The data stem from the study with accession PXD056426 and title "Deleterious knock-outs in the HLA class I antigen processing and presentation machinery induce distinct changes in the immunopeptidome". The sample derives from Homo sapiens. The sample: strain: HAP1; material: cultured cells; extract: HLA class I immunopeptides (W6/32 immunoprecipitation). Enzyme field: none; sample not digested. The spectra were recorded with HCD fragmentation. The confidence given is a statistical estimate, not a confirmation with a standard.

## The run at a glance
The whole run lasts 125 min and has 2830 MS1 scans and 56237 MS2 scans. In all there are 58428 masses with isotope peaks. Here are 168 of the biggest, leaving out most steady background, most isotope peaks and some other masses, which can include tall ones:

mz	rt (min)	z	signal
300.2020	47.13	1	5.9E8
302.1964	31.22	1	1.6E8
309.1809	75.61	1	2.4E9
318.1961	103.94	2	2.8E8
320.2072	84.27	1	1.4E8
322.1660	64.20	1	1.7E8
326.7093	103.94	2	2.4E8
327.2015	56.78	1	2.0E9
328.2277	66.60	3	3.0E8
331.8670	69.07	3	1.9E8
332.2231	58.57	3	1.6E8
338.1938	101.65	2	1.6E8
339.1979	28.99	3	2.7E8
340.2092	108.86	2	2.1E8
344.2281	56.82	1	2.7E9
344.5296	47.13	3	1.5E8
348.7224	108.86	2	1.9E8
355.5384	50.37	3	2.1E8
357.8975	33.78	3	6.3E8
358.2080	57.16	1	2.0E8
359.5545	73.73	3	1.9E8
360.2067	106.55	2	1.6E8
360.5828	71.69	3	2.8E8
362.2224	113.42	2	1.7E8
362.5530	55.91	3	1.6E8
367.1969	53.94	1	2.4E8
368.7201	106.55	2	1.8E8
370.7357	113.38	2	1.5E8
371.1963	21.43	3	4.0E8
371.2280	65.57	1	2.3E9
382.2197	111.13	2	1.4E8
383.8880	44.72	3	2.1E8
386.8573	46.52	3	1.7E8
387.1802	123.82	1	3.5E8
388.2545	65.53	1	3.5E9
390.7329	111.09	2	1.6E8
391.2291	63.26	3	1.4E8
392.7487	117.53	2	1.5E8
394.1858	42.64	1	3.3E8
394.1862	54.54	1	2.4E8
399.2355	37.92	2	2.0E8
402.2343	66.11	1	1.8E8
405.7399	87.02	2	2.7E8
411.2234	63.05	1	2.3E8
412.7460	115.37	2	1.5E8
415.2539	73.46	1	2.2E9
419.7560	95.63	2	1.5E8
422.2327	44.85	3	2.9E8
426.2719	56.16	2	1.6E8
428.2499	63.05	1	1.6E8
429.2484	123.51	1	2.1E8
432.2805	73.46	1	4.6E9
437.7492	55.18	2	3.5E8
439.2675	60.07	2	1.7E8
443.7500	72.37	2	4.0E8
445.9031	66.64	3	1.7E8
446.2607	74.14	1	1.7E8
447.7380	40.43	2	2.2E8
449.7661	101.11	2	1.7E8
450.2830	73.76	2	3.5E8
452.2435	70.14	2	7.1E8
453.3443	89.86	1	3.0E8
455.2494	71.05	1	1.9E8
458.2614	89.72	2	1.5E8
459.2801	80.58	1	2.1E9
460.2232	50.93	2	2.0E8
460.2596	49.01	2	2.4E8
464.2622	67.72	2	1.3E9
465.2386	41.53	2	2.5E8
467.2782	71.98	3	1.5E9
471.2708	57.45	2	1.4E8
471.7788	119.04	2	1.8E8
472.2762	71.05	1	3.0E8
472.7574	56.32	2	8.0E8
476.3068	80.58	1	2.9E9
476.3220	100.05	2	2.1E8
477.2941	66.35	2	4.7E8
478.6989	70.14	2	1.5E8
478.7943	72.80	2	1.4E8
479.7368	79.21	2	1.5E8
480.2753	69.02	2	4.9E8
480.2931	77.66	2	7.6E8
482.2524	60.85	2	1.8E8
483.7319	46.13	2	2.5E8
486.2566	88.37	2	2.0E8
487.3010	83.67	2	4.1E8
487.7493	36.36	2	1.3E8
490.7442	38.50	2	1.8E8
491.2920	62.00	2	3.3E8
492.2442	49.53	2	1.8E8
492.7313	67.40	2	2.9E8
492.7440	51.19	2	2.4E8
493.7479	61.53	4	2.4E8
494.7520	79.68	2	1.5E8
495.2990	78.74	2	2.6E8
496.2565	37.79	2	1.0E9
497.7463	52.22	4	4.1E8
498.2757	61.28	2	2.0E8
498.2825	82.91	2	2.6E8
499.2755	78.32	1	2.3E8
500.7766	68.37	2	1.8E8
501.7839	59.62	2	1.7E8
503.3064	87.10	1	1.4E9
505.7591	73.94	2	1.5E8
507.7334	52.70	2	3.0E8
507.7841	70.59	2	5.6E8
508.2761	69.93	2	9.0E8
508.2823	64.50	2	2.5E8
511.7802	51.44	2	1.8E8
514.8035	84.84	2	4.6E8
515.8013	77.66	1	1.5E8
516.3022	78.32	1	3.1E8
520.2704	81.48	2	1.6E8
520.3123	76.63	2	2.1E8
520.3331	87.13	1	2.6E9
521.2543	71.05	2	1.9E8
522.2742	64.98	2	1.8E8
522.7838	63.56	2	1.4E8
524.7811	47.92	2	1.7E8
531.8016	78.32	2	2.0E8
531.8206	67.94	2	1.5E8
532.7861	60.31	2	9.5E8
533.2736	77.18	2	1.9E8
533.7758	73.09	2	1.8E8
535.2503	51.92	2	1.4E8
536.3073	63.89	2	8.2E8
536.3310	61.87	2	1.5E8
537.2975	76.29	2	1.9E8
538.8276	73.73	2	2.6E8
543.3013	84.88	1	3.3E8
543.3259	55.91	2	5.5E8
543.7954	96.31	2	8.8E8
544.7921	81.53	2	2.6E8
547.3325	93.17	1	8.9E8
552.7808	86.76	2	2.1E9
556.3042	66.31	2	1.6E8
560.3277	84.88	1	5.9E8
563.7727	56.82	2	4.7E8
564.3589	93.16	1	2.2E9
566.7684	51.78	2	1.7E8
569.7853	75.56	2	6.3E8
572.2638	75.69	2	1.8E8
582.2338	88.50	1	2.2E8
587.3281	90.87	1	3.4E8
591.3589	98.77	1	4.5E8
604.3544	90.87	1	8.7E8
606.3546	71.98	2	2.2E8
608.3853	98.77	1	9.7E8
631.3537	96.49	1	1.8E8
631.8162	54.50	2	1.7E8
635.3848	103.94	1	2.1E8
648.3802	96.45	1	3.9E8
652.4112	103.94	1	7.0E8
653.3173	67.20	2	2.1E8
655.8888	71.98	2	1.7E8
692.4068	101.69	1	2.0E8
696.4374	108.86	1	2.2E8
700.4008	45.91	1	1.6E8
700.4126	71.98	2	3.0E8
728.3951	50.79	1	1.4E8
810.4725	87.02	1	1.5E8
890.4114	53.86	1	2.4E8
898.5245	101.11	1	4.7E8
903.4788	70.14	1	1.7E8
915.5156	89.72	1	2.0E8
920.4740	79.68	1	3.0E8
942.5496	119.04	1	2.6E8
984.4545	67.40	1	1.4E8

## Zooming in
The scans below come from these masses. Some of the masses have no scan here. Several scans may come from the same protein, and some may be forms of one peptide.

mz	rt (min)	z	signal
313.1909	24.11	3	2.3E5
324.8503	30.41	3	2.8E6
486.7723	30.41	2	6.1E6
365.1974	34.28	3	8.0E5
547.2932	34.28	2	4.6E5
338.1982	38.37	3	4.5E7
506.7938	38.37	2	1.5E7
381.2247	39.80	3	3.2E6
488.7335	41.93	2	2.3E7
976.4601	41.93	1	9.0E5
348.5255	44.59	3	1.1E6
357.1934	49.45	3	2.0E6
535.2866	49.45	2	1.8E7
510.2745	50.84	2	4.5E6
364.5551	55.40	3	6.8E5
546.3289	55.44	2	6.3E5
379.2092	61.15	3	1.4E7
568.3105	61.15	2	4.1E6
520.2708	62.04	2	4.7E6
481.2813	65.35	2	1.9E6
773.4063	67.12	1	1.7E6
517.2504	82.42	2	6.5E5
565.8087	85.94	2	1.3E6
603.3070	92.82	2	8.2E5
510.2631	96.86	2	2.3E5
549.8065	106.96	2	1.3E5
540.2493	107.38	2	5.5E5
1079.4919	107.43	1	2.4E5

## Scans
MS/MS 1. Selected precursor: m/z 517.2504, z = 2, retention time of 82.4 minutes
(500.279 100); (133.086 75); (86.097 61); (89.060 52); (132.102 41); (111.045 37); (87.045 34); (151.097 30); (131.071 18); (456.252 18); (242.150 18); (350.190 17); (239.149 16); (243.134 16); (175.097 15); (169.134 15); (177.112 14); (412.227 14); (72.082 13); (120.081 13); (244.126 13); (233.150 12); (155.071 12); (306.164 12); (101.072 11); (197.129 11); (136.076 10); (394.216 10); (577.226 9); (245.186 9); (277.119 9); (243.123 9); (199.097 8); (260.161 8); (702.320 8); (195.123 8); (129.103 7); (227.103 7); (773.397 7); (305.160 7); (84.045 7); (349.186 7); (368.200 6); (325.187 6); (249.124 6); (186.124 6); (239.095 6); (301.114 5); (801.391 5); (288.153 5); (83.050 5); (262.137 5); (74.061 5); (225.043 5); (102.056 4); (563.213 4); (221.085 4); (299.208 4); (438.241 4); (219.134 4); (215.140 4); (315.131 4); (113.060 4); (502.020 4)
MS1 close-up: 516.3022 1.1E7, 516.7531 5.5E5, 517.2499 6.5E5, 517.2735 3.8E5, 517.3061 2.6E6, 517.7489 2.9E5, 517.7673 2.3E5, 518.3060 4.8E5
Proposed peptide: GEQM[Oxidation]TPELL
Match confidence: 0.70
Not ruled out: none in contention
Source protein: Chromodomain-helicase-DNA-binding protein 8 (CHD8, Q9HCK8), if the peptide is right
Fragment ions: 132.102 y(1), 245.186 y(2), 315.131 b(3), 563.213 b(5), 74.061 Imm-T, 84.045 Imm-E-18, 86.097 Imm-L/I, 101.072 Imm-Q, 102.056 Imm-E

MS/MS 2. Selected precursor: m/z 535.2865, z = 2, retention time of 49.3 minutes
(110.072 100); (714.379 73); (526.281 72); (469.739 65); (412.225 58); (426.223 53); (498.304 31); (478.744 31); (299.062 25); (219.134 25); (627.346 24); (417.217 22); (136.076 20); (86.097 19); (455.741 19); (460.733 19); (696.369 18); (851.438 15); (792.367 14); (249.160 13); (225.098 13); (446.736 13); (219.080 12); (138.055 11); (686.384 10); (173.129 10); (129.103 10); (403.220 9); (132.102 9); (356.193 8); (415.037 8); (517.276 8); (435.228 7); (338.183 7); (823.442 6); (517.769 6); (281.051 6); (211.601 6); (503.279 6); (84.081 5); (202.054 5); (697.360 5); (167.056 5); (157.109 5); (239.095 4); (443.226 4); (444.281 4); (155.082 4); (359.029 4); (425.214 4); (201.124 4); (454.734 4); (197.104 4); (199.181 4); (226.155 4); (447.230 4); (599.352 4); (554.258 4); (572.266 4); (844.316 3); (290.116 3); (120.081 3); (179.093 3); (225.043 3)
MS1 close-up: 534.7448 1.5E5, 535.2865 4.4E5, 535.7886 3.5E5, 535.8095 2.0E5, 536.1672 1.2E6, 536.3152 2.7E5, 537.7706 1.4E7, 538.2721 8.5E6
Proposed peptide: RILDESHSI
Match confidence: 0.99
Not ruled out: none in contention
Source protein: Chromodomain-helicase-DNA-binding protein 8 (CHD8, Q9HCK8)
Fragment ions: 132.102 y(1), 219.134 y(2), 356.193 y(3), 443.226 y(4), 572.266 y(5), 498.304 b(4), 627.346 b(5), 714.379 b(6), 851.438 b(7), 426.223 b(7)^2+, 469.739 b(8)^2+, 201.124 y(2)-18, 338.183 y(3)-18, 425.214 y(4)-18, 554.258 y(5)-18, 696.369 b(6)-18, 417.217 b(7)-18^2+, 460.733 b(8)-18^2+, 599.352 a(5), 686.384 a(6), 823.442 a(7), 526.281 precursor-18^2+, 197.104 int(SH-28), 225.098 int(SH), 86.097 Imm-L/I, 110.072 Imm-H

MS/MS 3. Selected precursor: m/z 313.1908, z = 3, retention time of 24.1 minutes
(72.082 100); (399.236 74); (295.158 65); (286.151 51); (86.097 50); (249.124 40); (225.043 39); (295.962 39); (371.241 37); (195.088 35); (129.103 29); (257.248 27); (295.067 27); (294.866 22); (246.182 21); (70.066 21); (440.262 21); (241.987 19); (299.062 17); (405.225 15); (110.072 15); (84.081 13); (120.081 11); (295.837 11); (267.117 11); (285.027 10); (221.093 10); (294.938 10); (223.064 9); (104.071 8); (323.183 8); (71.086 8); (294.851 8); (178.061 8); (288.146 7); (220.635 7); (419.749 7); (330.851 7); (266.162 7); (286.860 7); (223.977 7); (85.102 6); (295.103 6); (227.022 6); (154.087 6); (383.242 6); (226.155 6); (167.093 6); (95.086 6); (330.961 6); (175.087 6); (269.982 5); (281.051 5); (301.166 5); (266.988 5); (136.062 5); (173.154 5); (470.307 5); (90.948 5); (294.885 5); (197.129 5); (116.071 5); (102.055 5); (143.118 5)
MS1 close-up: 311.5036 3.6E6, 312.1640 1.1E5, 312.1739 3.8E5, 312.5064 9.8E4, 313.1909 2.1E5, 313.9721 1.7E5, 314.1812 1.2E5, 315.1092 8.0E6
Proposed peptide: RELVGHKV
Match confidence: 0.99
Not ruled out: none in contention
Source protein: Phenylalanine--tRNA ligase alpha subunit (FARSA, Q9Y285)
Fragment ions: 246.182 y(2), 383.242 y(3), 440.262 y(4), 220.635 y(4)^2+, 286.151 b(2), 399.236 b(3), 371.241 a(3), 323.183 int(GHK), 72.082 Imm-V, 84.081 Imm-K-17, 86.097 Imm-L/I, 102.055 Imm-E, 110.072 Imm-H

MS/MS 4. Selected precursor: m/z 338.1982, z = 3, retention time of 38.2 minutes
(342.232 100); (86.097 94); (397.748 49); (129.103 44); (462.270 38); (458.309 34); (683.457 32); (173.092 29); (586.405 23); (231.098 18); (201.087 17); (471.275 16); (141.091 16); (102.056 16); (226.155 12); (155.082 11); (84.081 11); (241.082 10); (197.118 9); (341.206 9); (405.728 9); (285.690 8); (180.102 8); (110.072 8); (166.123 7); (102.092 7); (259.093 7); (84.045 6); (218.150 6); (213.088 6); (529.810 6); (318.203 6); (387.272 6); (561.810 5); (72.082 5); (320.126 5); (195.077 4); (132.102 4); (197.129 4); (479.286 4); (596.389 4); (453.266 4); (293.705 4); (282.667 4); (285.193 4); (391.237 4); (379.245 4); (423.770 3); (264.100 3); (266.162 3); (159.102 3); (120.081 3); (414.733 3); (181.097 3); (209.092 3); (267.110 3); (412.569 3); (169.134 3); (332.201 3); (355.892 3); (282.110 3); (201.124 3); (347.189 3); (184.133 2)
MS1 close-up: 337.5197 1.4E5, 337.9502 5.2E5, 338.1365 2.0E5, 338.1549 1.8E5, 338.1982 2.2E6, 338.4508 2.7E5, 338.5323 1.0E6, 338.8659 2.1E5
Proposed peptide: AEEPKARVL
Match confidence: 0.99
Not ruled out: none in contention
Source protein: M-phase inducer phosphatase 2 (CDC25B, P30305)
Fragment ions: 132.102 y(1), 387.272 y(3), 458.309 y(4), 586.405 y(5), 293.705 y(5)^2+, 683.457 y(6), 342.232 y(6)^2+, 471.275 y(8)^2+, 201.087 b(2), 285.193 y(5)-17^2+, 397.748 y(7)-18^2+, 462.270 y(8)-18^2+, 173.092 a(2), 226.155 int(PK), 231.098 int(EE-28), 241.082 int(EE-18), 259.093 int(EE), 72.082 Imm-V, 84.045 Imm-E-18, 84.081 Imm-K-17, 86.097 Imm-L/I, 102.056 Imm-E

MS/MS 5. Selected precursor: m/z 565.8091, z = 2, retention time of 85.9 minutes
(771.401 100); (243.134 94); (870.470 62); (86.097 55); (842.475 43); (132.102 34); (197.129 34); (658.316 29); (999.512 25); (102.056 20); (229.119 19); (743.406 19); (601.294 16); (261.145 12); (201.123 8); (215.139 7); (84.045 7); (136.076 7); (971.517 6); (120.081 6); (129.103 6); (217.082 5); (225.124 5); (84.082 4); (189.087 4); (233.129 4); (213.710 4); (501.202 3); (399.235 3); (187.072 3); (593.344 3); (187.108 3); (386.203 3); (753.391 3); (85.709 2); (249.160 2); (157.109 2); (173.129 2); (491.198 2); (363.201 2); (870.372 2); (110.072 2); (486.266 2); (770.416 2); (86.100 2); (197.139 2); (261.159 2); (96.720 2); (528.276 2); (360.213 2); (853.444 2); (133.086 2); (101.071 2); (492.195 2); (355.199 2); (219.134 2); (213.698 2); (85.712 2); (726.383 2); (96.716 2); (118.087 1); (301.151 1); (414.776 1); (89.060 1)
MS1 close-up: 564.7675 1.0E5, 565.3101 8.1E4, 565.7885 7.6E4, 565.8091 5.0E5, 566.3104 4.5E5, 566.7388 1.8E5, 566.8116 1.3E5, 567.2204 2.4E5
Proposed peptide: REISDGLVEI
Match confidence: 0.99
Not ruled out: none in contention
Source protein: Up-regulator of cell proliferation (URGCP, Q8TCY9)
Fragment ions: 132.102 y(1), 261.145 y(2), 360.213 y(3), 399.235 b(3), 486.266 b(4), 601.294 b(5), 301.151 b(5)^2+, 658.316 b(6), 771.401 b(7), 386.203 b(7)^2+, 870.470 b(8), 999.512 b(9), 243.134 y(2)-18, 753.391 b(7)-18, 853.444 b(8)-17, 743.406 a(7), 842.475 a(8), 971.517 a(9), 173.129 int(IS-28), 201.123 int(IS), 229.119 int(VE), 84.045 Imm-E-18, 86.097 Imm-L/I, 102.056 Imm-E

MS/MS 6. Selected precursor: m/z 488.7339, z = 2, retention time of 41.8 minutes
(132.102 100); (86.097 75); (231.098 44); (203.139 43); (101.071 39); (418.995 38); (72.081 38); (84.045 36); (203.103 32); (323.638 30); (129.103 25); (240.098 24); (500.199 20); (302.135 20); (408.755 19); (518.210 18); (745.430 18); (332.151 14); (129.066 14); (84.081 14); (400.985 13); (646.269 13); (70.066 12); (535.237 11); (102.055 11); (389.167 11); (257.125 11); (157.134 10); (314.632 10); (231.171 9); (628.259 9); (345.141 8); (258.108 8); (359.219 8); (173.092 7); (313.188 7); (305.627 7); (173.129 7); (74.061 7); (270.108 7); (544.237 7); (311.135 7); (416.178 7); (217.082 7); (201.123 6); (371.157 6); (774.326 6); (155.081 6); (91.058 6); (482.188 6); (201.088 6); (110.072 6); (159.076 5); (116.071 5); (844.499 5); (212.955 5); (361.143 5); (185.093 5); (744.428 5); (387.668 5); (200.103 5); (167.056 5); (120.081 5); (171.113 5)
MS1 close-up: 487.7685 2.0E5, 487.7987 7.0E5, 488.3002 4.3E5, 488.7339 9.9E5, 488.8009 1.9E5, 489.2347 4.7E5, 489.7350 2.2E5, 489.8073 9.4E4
Proposed peptide: TEASEQQAL
Match confidence: 0.99
Not ruled out: none in contention
Source protein: Nucleoporin NUP188 (NUP188, Q5SRE5)
Fragment ions: 132.102 y(1), 203.139 y(2), 231.098 b(2), 302.135 b(3), 389.167 b(4), 518.210 b(5), 646.269 b(6), 774.326 b(7), 313.188 y(3)-18, 371.157 b(4)-18, 500.199 b(5)-18, 628.259 b(6)-18, 74.061 a(1), 203.103 a(2), 159.076 int(AS), 173.092 int(EA-28), 200.103 int(QA), 201.088 int(EA), 217.082 int(SE), 240.098 int(EQ-18), 257.125 int(QQ), 258.108 int(EQ), 345.141 int(SEQ), 416.178 int(ASEQ), 84.045 Imm-E-18, 86.097 Imm-L/I, 101.071 Imm-Q, 102.055 Imm-E

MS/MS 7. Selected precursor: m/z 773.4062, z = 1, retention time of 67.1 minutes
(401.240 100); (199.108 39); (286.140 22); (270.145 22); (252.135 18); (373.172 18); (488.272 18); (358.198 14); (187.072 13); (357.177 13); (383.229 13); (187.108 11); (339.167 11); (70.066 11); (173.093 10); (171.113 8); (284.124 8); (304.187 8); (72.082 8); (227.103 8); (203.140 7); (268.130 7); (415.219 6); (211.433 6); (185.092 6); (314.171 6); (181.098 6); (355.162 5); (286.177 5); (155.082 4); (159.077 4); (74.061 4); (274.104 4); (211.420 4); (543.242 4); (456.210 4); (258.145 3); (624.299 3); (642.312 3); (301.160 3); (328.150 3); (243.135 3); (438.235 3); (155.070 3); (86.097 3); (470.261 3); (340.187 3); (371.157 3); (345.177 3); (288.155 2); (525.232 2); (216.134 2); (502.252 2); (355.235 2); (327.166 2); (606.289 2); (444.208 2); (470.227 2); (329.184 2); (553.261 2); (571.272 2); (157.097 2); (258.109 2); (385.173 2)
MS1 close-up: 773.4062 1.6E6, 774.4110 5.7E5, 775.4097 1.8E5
Proposed peptide: GEVSPTAL
Match confidence: 0.99
Not ruled out: none in contention
Source protein: Solute carrier family 2, facilitated glucose transporter member 1 (SLC2A1, P11166)
Fragment ions: 203.140 y(2), 304.187 y(3), 401.240 y(4), 488.272 y(5), 187.072 b(2), 286.140 b(3), 373.172 b(4), 470.227 b(5), 571.272 b(6), 642.312 b(7), 286.177 y(3)-18, 383.229 y(4)-18, 470.261 y(5)-18, 355.162 b(4)-18, 553.261 b(6)-18, 624.299 b(7)-18, 159.077 a(2), 258.145 a(3), 345.177 a(4), 155.082 int(TA-18), 157.097 int(SP-28), 171.113 int(PT-28), 173.093 int(TA), 181.098 int(PT-18), 185.092 int(SP), 187.108 int(VS), 199.108 int(PT), 252.135 int(PTA-18), 270.145 int(PTA), 357.177 int(SPTA), 70.066 Imm-P, 72.082 Imm-V, 74.061 Imm-T, 86.097 Imm-L/I

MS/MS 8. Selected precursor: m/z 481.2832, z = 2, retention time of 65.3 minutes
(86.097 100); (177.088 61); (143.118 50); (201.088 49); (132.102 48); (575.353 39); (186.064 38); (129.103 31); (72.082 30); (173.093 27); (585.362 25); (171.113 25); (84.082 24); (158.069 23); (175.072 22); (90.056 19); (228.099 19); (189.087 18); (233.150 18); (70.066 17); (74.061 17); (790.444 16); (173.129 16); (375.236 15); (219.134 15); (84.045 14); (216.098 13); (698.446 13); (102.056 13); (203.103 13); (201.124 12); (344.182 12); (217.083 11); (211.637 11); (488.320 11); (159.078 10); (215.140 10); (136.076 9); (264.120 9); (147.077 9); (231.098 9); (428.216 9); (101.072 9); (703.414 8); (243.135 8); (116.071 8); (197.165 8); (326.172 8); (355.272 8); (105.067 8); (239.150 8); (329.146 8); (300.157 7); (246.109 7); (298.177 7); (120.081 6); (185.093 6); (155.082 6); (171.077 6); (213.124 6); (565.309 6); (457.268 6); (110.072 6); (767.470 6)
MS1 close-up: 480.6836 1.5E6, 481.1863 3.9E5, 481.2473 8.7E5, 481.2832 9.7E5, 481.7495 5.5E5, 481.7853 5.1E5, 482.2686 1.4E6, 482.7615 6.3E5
Proposed peptide: KLLTEISSA
Match confidence: 0.99
Not ruled out: none in contention
Source protein: Up-regulator of cell proliferation (URGCP, Q8TCY9)
Fragment ions: 90.056 y(1), 177.088 y(2), 264.120 y(3), 355.272 b(3), 585.362 b(5), 698.446 b(6), 159.078 y(2)-18, 246.109 y(3)-18, 767.470 b(7)-18, 326.172 int(LTE-18), 344.182 int(LTE), 457.268 int(LLTE), 74.061 Imm-T, 84.045 Imm-E-18, 84.082 Imm-K-17, 86.097 Imm-L/I, 102.056 Imm-E

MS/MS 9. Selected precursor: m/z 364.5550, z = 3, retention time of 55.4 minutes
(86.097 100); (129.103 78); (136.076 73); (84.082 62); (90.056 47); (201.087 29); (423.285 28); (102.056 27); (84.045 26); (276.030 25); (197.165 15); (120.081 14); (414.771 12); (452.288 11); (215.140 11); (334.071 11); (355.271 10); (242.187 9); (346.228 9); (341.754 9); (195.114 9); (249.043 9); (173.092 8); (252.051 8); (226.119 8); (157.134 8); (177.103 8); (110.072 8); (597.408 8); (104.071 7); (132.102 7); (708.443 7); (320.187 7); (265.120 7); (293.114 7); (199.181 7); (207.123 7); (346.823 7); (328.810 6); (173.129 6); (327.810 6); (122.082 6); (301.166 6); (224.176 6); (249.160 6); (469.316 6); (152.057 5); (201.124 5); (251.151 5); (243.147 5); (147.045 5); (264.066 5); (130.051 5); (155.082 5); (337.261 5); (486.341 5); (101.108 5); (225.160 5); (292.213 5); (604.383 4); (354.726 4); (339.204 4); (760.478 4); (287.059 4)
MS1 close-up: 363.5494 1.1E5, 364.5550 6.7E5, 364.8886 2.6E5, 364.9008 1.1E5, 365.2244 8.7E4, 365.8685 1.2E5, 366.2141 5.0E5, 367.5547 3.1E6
Proposed peptide: KLLNKIYEA
Match confidence: 0.99
Not ruled out: none in contention
Source protein: Nucleolar pre-ribosomal-associated protein 1 (URB1, O60287)
Fragment ions: 90.056 y(1), 242.187 b(2), 355.271 b(3), 469.316 b(4), 597.408 b(5), 201.087 y(2)-18, 224.176 b(2)-18, 225.160 b(2)-17, 337.261 b(3)-18, 452.288 b(4)-17, 101.108 a(1), 84.045 Imm-E-18, 84.082 Imm-K-17, 86.097 Imm-L/I, 102.056 Imm-E, 136.076 Imm-Y

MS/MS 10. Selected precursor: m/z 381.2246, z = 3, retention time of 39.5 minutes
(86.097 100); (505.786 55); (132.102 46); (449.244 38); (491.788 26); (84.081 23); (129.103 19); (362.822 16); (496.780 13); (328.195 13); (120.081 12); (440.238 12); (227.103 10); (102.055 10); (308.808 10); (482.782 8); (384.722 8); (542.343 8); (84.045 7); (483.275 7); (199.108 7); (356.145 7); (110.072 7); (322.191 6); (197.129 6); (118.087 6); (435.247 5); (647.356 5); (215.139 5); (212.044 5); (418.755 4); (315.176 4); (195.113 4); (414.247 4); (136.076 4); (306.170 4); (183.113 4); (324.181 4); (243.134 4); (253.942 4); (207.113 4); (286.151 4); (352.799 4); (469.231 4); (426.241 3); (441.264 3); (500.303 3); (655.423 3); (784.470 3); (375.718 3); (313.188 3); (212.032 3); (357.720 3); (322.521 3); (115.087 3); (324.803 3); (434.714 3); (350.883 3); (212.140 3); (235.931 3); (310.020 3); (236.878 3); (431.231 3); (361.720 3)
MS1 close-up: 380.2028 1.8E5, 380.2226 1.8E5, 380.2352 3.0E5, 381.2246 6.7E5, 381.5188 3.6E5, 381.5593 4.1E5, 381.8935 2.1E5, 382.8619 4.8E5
Proposed peptide: REKKPEELI
Match confidence: 0.50
Not ruled out: REKKPEELL - 0.50
These differ only by I and L, which have the same mass.
Source protein: Histone acetyltransferase KAT6A (KAT6A, Q92794) (or a close relative)
Fragment ions, taking the likeliest candidate: 132.102 y(1), 286.151 b(2), 414.247 b(3), 542.343 b(4), 384.722 b(6)^2+, 449.244 b(7)^2+, 505.786 b(8)^2+, 375.718 b(6)-18^2+, 440.238 b(7)-18^2+, 496.780 b(8)-18^2+, 199.108 int(PE-28), 215.139 int(EL-28), 227.103 int(PE), 243.134 int(EL), 356.145 int(PEE), 469.231 int(PEEL), 84.045 Imm-E-18, 84.081 Imm-K-17, 86.097 Imm-L/I, 102.055 Imm-E

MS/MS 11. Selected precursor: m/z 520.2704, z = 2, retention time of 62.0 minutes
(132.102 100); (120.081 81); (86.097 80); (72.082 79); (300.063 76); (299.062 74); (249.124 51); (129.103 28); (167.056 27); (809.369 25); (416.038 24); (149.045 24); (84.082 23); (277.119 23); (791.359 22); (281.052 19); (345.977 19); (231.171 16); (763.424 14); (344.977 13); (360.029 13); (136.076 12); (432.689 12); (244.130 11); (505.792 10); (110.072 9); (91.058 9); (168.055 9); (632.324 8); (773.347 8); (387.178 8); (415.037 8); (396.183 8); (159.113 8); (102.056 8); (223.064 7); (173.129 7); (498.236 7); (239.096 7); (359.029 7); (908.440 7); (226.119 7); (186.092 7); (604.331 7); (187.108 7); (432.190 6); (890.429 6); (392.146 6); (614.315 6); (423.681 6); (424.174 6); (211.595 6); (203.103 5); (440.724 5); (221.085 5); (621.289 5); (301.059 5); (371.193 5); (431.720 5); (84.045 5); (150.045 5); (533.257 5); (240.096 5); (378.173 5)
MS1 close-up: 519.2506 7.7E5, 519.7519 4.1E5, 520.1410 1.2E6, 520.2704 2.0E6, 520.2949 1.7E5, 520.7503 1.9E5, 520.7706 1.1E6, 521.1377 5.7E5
Proposed peptide: FEDKTTSVL
Match confidence: 0.99
Not ruled out: none in contention
Source protein: Tetratricopeptide repeat protein 27 (TTC27, Q6P3X3)
Fragment ions: 132.102 y(1), 231.171 y(2), 763.424 y(7), 277.119 b(2), 392.146 b(3), 621.289 b(5), 809.369 b(7), 908.440 b(8), 791.359 b(7)-18, 396.183 b(7)-18^2+, 890.429 b(8)-18, 249.124 a(2), 159.113 int(SV-28), 187.108 int(SV), 203.103 int(TT), 244.130 int(DK), 72.082 Imm-V, 84.045 Imm-E-18, 84.082 Imm-K-17, 86.097 Imm-L/I, 102.056 Imm-E, 120.081 Imm-F

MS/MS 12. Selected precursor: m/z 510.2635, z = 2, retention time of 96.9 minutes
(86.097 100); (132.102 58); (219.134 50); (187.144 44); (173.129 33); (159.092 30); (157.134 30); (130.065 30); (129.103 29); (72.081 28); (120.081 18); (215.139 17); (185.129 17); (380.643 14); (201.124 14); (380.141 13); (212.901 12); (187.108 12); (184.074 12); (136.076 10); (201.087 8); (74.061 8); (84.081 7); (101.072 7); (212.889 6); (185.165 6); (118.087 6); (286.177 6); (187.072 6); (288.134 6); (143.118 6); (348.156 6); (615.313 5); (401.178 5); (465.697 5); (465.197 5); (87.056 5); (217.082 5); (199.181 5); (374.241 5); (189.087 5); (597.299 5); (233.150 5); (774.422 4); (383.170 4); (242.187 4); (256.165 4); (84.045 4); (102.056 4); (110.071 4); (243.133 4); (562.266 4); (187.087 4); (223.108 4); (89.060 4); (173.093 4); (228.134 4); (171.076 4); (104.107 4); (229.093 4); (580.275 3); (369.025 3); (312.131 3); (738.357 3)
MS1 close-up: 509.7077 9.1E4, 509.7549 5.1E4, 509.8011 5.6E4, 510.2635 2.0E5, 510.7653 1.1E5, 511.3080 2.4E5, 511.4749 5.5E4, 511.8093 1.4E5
Proposed peptide: TLANNTWSL
Match confidence: 0.99
Not ruled out: none in contention
Source protein: Protein virilizer homolog (VIRMA, Q69YN4)
Fragment ions: 132.102 y(1), 219.134 y(2), 215.139 b(2), 286.177 b(3), 615.313 b(6), 201.124 y(2)-18, 597.299 b(6)-18, 74.061 a(1), 187.144 a(2), 157.134 int(LA-28), 185.129 int(LA), 229.093 int(NN), 288.134 int(TW), 401.178 int(ANNT), 86.097 Imm-L/I, 87.056 Imm-N, 159.092 Imm-W

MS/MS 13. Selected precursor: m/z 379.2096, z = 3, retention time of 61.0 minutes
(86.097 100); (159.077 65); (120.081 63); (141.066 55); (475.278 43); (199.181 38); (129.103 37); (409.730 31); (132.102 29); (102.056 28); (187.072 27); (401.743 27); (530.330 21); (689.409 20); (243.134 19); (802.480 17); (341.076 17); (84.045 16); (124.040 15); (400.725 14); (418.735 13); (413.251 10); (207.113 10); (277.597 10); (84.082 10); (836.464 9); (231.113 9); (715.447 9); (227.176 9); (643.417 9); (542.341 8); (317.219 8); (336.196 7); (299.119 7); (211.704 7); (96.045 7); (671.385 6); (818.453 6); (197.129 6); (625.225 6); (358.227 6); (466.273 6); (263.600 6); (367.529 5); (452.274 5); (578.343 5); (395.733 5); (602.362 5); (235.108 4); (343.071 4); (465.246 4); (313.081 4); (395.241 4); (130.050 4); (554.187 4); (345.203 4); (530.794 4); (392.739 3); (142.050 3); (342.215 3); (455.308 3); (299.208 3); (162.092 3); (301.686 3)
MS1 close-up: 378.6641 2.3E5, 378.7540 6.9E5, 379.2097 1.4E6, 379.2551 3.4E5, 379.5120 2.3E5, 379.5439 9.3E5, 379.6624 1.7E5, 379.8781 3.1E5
Proposed peptide: GEFSLRGKEL
Match confidence: 0.99
Not ruled out: none in contention
Source protein: Deoxyhypusine synthase (DHPS, P49366)
Fragment ions: 132.102 y(1), 602.362 y(5), 301.686 y(5)^2+, 715.447 y(6), 358.227 y(6)^2+, 802.480 y(7), 401.743 y(7)^2+, 475.278 y(8)^2+, 187.072 b(2), 243.134 y(2)-18, 392.739 y(7)-18^2+, 466.273 y(8)-18^2+, 530.794 y(9)-18^2+, 159.077 a(2), 207.113 int(FS-28), 235.108 int(FS), 455.308 int(LRGK), 84.045 Imm-E-18, 84.082 Imm-K-17, 86.097 Imm-L/I, 102.056 Imm-E, 120.081 Imm-F

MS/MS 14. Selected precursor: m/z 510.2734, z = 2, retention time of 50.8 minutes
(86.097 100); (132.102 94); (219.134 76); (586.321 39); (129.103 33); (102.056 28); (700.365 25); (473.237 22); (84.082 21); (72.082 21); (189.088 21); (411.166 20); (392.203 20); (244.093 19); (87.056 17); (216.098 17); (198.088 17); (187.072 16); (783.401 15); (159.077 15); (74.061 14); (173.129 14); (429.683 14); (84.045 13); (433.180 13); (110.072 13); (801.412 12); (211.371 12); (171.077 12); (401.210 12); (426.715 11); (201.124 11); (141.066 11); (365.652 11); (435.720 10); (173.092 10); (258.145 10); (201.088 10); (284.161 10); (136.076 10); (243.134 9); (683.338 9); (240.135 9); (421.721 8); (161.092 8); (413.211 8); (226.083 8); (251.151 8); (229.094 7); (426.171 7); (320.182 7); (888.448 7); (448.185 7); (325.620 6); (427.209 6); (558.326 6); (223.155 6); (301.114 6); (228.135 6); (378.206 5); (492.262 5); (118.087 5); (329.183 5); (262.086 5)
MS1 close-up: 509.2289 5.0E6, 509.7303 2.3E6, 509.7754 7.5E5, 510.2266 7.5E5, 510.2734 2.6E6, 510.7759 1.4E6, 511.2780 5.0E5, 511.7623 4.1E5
Proposed peptide: KESGAINTSL
Match confidence: 0.99
Not ruled out: none in contention
Source protein: Kinesin-like protein KIF22 (KIF22, Q14807)
Fragment ions: 132.102 y(1), 219.134 y(2), 320.182 y(3), 258.145 b(2), 473.237 b(5), 586.321 b(6), 700.365 b(7), 801.412 b(8), 401.210 b(8)^2+, 888.448 b(9), 201.124 y(2)-18, 240.135 b(2)-18, 683.338 b(7)-17, 783.401 b(8)-18, 392.203 b(8)-18^2+, 435.720 b(9)-18^2+, 558.326 a(6), 161.092 int(TS-28), 171.077 int(TS-18), 189.088 int(TS), 198.088 int(NT-18), 216.098 int(NT), 228.135 int(IN), 329.183 int(INT), 74.061 Imm-T, 84.045 Imm-E-18, 84.082 Imm-K-17, 86.097 Imm-L/I, 87.056 Imm-N, 102.056 Imm-E

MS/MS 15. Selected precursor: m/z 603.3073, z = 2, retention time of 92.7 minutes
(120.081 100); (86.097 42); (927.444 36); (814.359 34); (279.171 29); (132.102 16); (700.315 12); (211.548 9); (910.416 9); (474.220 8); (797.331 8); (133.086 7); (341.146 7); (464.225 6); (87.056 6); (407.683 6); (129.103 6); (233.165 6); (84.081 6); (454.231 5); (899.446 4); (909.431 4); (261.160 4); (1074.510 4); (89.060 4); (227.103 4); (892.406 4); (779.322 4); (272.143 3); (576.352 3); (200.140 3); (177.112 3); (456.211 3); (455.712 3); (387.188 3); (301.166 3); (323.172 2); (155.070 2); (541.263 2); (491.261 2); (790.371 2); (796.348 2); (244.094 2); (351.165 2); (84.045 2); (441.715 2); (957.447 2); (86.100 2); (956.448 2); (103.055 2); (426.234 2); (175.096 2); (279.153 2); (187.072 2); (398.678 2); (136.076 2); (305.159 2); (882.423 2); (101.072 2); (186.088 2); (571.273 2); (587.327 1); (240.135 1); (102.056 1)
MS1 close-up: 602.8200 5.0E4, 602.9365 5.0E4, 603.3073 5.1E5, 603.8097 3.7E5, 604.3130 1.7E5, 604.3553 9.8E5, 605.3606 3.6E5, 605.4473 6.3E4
Proposed peptide: KEESPENLFL
Match confidence: 0.99
Not ruled out: none in contention
Source protein: Protein virilizer homolog (VIRMA, Q69YN4)
Fragment ions: 132.102 y(1), 279.171 y(2), 387.188 b(3), 474.220 b(4), 571.273 b(5), 700.315 b(6), 814.359 b(7), 407.683 b(7)^2+, 927.444 b(8), 464.225 b(8)^2+, 1074.510 b(9), 261.160 y(2)-18, 240.135 b(2)-18, 456.211 b(4)-18, 796.348 b(7)-18, 797.331 b(7)-17, 398.678 b(7)-18^2+, 909.431 b(8)-18, 910.416 b(8)-17, 455.712 b(8)-17^2+, 899.446 a(8), 227.103 int(PE), 244.094 int(EN), 341.146 int(PEN), 454.231 int(PENL), 84.045 Imm-E-18, 84.081 Imm-K-17, 86.097 Imm-L/I, 87.056 Imm-N, 102.056 Imm-E, 120.081 Imm-F

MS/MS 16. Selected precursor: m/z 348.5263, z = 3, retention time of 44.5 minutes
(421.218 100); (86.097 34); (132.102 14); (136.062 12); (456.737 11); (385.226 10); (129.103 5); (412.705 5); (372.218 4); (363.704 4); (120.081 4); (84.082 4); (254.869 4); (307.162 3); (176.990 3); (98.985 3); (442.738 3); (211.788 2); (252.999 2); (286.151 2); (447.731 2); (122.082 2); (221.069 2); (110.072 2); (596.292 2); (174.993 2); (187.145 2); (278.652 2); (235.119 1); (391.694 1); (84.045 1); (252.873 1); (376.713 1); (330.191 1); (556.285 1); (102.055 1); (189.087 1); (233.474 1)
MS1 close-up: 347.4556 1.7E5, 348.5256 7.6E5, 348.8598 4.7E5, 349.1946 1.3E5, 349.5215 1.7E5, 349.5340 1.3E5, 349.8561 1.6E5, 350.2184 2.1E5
Proposed peptide: RENRGLDAL
Match confidence: 0.99
Not ruled out: none in contention
Source protein: Hexokinase-2 (HK2, P52789)
Fragment ions: 132.102 y(1), 286.151 b(2), 278.652 b(4)^2+, 307.162 b(5)^2+, 363.704 b(6)^2+, 421.218 b(7)^2+, 456.737 b(8)^2+, 596.292 b(5)-17, 412.705 b(7)-17^2+, 447.731 b(8)-18^2+, 84.045 Imm-E-18, 86.097 Imm-L/I, 102.055 Imm-E

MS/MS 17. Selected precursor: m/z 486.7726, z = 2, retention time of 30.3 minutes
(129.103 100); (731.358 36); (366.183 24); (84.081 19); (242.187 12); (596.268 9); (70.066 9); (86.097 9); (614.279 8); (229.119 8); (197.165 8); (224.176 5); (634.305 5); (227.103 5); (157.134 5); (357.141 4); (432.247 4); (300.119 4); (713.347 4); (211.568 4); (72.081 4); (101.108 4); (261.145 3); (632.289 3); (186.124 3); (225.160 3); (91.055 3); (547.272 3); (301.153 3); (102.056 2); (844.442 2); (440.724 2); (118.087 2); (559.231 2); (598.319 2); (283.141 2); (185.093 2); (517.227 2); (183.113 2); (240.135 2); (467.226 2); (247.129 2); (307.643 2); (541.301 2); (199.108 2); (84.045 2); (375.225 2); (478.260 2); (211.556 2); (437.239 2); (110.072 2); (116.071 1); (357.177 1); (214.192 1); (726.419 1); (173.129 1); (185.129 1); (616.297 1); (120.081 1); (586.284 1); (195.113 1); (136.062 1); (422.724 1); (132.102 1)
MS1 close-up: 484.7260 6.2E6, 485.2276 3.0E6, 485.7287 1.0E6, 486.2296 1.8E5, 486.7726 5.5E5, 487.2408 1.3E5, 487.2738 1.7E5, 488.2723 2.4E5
Proposed peptide: KLPSDGKEV
Match confidence: 0.99
Not ruled out: none in contention
Source protein: Tandem C2 domains nuclear protein (TC2N, Q8N9U0)
Fragment ions: 118.087 y(1), 247.129 y(2), 375.225 y(3), 432.247 y(4), 547.272 y(5), 634.305 y(6), 731.358 y(7), 366.183 y(7)^2+, 844.442 y(8), 422.724 y(8)^2+, 242.187 b(2), 541.301 b(5), 598.319 b(6), 726.419 b(7), 229.119 y(2)-18, 616.297 y(6)-18, 713.347 y(7)-18, 357.177 y(7)-18^2+, 224.176 b(2)-18, 225.160 b(2)-17, 101.108 a(1), 214.192 a(2), 478.260 precursor-17^2+, 185.093 int(PS), 186.124 int(GK), 300.119 int(PSD), 301.153 int(DGK), 357.141 int(PSDG), 614.279 int(PSDGKE), 70.066 Imm-P, 72.081 Imm-V, 84.045 Imm-E-18, 84.081 Imm-K-17, 86.097 Imm-L/I, 102.056 Imm-E

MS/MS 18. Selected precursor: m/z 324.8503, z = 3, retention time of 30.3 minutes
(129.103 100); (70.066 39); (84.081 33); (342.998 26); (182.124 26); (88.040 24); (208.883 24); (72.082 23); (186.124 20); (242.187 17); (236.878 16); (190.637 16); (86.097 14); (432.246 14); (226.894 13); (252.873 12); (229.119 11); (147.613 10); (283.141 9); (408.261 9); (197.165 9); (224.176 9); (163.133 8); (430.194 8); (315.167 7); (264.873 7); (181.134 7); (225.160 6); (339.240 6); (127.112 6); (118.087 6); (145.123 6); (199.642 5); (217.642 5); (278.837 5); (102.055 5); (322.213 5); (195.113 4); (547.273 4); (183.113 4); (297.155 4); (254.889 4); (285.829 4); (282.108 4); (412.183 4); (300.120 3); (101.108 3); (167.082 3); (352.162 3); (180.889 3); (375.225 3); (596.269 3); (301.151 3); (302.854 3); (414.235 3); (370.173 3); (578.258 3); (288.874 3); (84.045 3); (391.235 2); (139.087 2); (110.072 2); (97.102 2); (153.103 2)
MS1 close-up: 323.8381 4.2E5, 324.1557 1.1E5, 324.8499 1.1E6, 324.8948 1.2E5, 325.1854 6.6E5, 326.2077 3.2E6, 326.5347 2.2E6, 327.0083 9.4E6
Same neutral mass as scan 17, in a different charge state and at about the same time. Recurring here: that scan's b(2), y(1), y(3), y(4) and y(5).
Proposed peptide: KLPSDGKEV
Match confidence: 0.99
Not ruled out: none in contention
Source protein: Tandem C2 domains nuclear protein (TC2N, Q8N9U0)
Fragment ions: 118.087 y(1), 375.225 y(3), 432.246 y(4), 547.273 y(5), 242.187 b(2), 339.240 b(3), 229.119 y(2)-18, 414.235 y(4)-18, 224.176 b(2)-18, 225.160 b(2)-17, 322.213 b(3)-17, 408.261 b(4)-18, 101.108 a(1), 282.108 int(PSD-18), 297.155 int(GKE-18), 300.120 int(PSD), 301.151 int(DGK), 315.167 int(GKE), 430.194 int(DGKE), 70.066 Imm-P, 72.082 Imm-V, 84.045 Imm-E-18, 84.081 Imm-K-17, 86.097 Imm-L/I, 88.040 Imm-D, 102.055 Imm-E

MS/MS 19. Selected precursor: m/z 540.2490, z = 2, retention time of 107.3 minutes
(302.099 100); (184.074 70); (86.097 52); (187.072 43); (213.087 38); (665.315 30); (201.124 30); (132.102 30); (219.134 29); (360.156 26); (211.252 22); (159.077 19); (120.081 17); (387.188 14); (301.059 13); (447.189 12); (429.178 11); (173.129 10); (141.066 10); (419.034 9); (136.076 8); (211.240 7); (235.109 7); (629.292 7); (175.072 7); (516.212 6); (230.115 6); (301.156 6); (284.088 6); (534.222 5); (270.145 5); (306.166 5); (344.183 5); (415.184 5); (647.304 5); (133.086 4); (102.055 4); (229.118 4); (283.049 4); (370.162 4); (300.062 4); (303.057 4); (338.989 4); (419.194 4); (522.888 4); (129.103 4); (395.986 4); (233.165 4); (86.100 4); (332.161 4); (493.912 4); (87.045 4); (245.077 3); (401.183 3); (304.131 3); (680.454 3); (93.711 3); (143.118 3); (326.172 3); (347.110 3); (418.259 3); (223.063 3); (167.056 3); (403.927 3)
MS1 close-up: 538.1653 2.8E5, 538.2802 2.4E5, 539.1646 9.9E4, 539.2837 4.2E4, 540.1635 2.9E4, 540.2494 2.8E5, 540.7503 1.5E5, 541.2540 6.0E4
Proposed peptide: GEDIPDFSSL
Match confidence: 0.99
Not ruled out: none in contention
Source protein: Nuclear distribution protein nudE-like 1 (NDEL1, Q9GZM8)
Fragment ions: 132.102 y(1), 219.134 y(2), 306.166 y(3), 665.315 y(6), 187.072 b(2), 302.099 b(3), 415.184 b(4), 201.124 y(2)-18, 647.304 y(6)-18, 284.088 b(3)-18, 159.077 a(2), 387.188 a(4), 175.072 int(SS), 213.087 int(PD), 229.118 int(DI), 235.109 int(FS), 245.077 int(ED), 326.172 int(DIP), 360.156 int(PDF), 447.189 int(PDFS), 534.222 int(PDFSS), 86.097 Imm-L/I, 102.055 Imm-E, 120.081 Imm-F

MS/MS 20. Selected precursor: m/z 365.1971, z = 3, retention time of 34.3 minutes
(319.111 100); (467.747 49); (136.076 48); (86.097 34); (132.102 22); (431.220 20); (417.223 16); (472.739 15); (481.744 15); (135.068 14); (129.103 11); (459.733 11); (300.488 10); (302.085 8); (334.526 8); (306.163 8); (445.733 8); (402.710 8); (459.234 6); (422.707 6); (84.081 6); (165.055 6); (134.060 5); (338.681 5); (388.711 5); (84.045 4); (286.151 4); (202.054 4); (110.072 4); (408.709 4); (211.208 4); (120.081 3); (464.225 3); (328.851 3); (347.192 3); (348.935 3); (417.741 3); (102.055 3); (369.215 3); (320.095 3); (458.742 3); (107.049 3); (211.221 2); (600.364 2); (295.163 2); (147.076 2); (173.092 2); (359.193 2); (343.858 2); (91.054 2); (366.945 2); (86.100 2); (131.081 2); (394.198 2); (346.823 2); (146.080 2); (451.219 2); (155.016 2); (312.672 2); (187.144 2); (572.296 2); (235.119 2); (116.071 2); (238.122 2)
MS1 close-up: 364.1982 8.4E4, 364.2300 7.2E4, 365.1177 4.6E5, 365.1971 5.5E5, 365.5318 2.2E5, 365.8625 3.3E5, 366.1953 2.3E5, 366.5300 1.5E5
Proposed peptide: REFRSQGTL
Match confidence: 0.99
Not ruled out: none in contention
Source protein: Cordon-bleu protein-like 1 (COBLL1, Q53SF7)
Fragment ions: 132.102 y(1), 286.151 b(2), 295.163 b(4)^2+, 338.681 b(5)^2+, 402.710 b(6)^2+, 431.220 b(7)^2+, 481.744 b(8)^2+, 135.068 b(2)-17^2+, 572.296 b(4)-17, 394.198 b(6)-17^2+, 422.707 b(7)-17^2+, 472.739 b(8)-18^2+, 359.193 precursor-18^3+, 84.045 Imm-E-18, 86.097 Imm-L/I, 102.055 Imm-E, 120.081 Imm-F

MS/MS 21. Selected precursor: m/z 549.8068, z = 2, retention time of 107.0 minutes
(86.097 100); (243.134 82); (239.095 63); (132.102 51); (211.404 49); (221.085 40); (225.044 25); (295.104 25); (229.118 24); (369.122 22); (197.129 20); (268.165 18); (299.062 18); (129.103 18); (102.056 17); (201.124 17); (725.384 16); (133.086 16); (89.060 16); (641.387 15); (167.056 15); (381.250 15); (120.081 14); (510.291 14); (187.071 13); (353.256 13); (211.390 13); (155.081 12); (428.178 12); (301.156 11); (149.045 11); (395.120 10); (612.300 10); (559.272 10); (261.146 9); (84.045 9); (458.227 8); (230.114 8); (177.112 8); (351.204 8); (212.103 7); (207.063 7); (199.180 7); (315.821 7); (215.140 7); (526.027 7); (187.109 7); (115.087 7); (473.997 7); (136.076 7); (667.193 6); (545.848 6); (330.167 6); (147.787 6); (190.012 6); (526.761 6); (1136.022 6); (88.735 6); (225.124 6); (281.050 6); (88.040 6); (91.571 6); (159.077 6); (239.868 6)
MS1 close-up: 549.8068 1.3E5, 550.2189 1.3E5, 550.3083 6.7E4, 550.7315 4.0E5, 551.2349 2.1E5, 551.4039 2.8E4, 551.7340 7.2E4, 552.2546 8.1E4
Proposed peptide: VETQPGLIEL
Match confidence: 0.99
Not ruled out: none in contention
Source protein: Nucleoporin NUP188 (NUP188, Q5SRE5)
Fragment ions: 132.102 y(1), 261.146 y(2), 641.387 y(6), 229.118 b(2), 330.167 b(3), 458.227 b(4), 612.300 b(6), 725.384 b(7), 243.134 y(2)-18, 201.124 a(2), 268.165 int(PGL), 381.250 int(PGLI), 510.291 int(PGLIE), 84.045 Imm-E-18, 86.097 Imm-L/I, 102.056 Imm-E

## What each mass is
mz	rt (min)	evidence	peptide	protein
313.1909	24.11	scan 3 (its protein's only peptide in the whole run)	RELVGHKV	FARSA (rests on one peptide)
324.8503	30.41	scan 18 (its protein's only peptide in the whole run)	KLPSDGKEV	TC2N (rests on one peptide)
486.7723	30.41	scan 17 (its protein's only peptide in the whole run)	KLPSDGKEV	TC2N (rests on one peptide)
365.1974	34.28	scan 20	REFRSQGTL	COBLL1
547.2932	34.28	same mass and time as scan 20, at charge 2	REFRSQGTL	COBLL1
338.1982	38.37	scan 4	AEEPKARVL	CDC25B
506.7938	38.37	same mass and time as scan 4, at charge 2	AEEPKARVL	CDC25B
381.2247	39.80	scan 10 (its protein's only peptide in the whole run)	REKKPEELI (I or L uncertain)	KAT6A (or a close relative) (rests on one peptide)
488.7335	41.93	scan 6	TEASEQQAL	NUP188
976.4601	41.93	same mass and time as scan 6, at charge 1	TEASEQQAL	NUP188
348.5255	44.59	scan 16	RENRGLDAL	HK2
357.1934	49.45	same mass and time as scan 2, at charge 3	RILDESHSI	CHD8
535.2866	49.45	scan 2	RILDESHSI	CHD8
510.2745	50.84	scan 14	KESGAINTSL	KIF22
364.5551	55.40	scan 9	KLLNKIYEA	URB1
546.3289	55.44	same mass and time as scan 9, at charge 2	KLLNKIYEA	URB1
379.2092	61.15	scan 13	GEFSLRGKEL	DHPS
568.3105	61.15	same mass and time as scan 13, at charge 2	GEFSLRGKEL	DHPS
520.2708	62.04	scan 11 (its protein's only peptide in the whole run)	FEDKTTSVL	TTC27 (rests on one peptide)
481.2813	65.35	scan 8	KLLTEISSA	URGCP
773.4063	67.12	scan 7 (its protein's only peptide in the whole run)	GEVSPTAL	SLC2A1 (rests on one peptide)
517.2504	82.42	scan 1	GEQM[Oxidation]TPELL (uncertain)	CHD8, if the peptide is right
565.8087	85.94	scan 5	REISDGLVEI	URGCP
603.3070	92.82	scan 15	KEESPENLFL	VIRMA
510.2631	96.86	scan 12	TLANNTWSL	VIRMA
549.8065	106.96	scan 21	VETQPGLIEL	NUP188
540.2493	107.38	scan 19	GEDIPDFSSL	NDEL1
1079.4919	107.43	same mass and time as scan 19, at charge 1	GEDIPDFSSL	NDEL1

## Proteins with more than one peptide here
- Scans 5 and 8: 2 peptides of Up-regulator of cell proliferation (URGCP, Q8TCY9). These scans cover residues 305-314 and 349-357 of its 931 residues.
- Scans 6 and 21: 2 peptides of Nucleoporin NUP188 (NUP188, Q5SRE5). These scans cover residues 926-935 and 1539-1547 of its 1749 residues.
- Scans 12 and 15: 2 peptides of Protein virilizer homolog (VIRMA, Q69YN4). These scans cover residues 1085-1093 and 1445-1454 of its 1812 residues.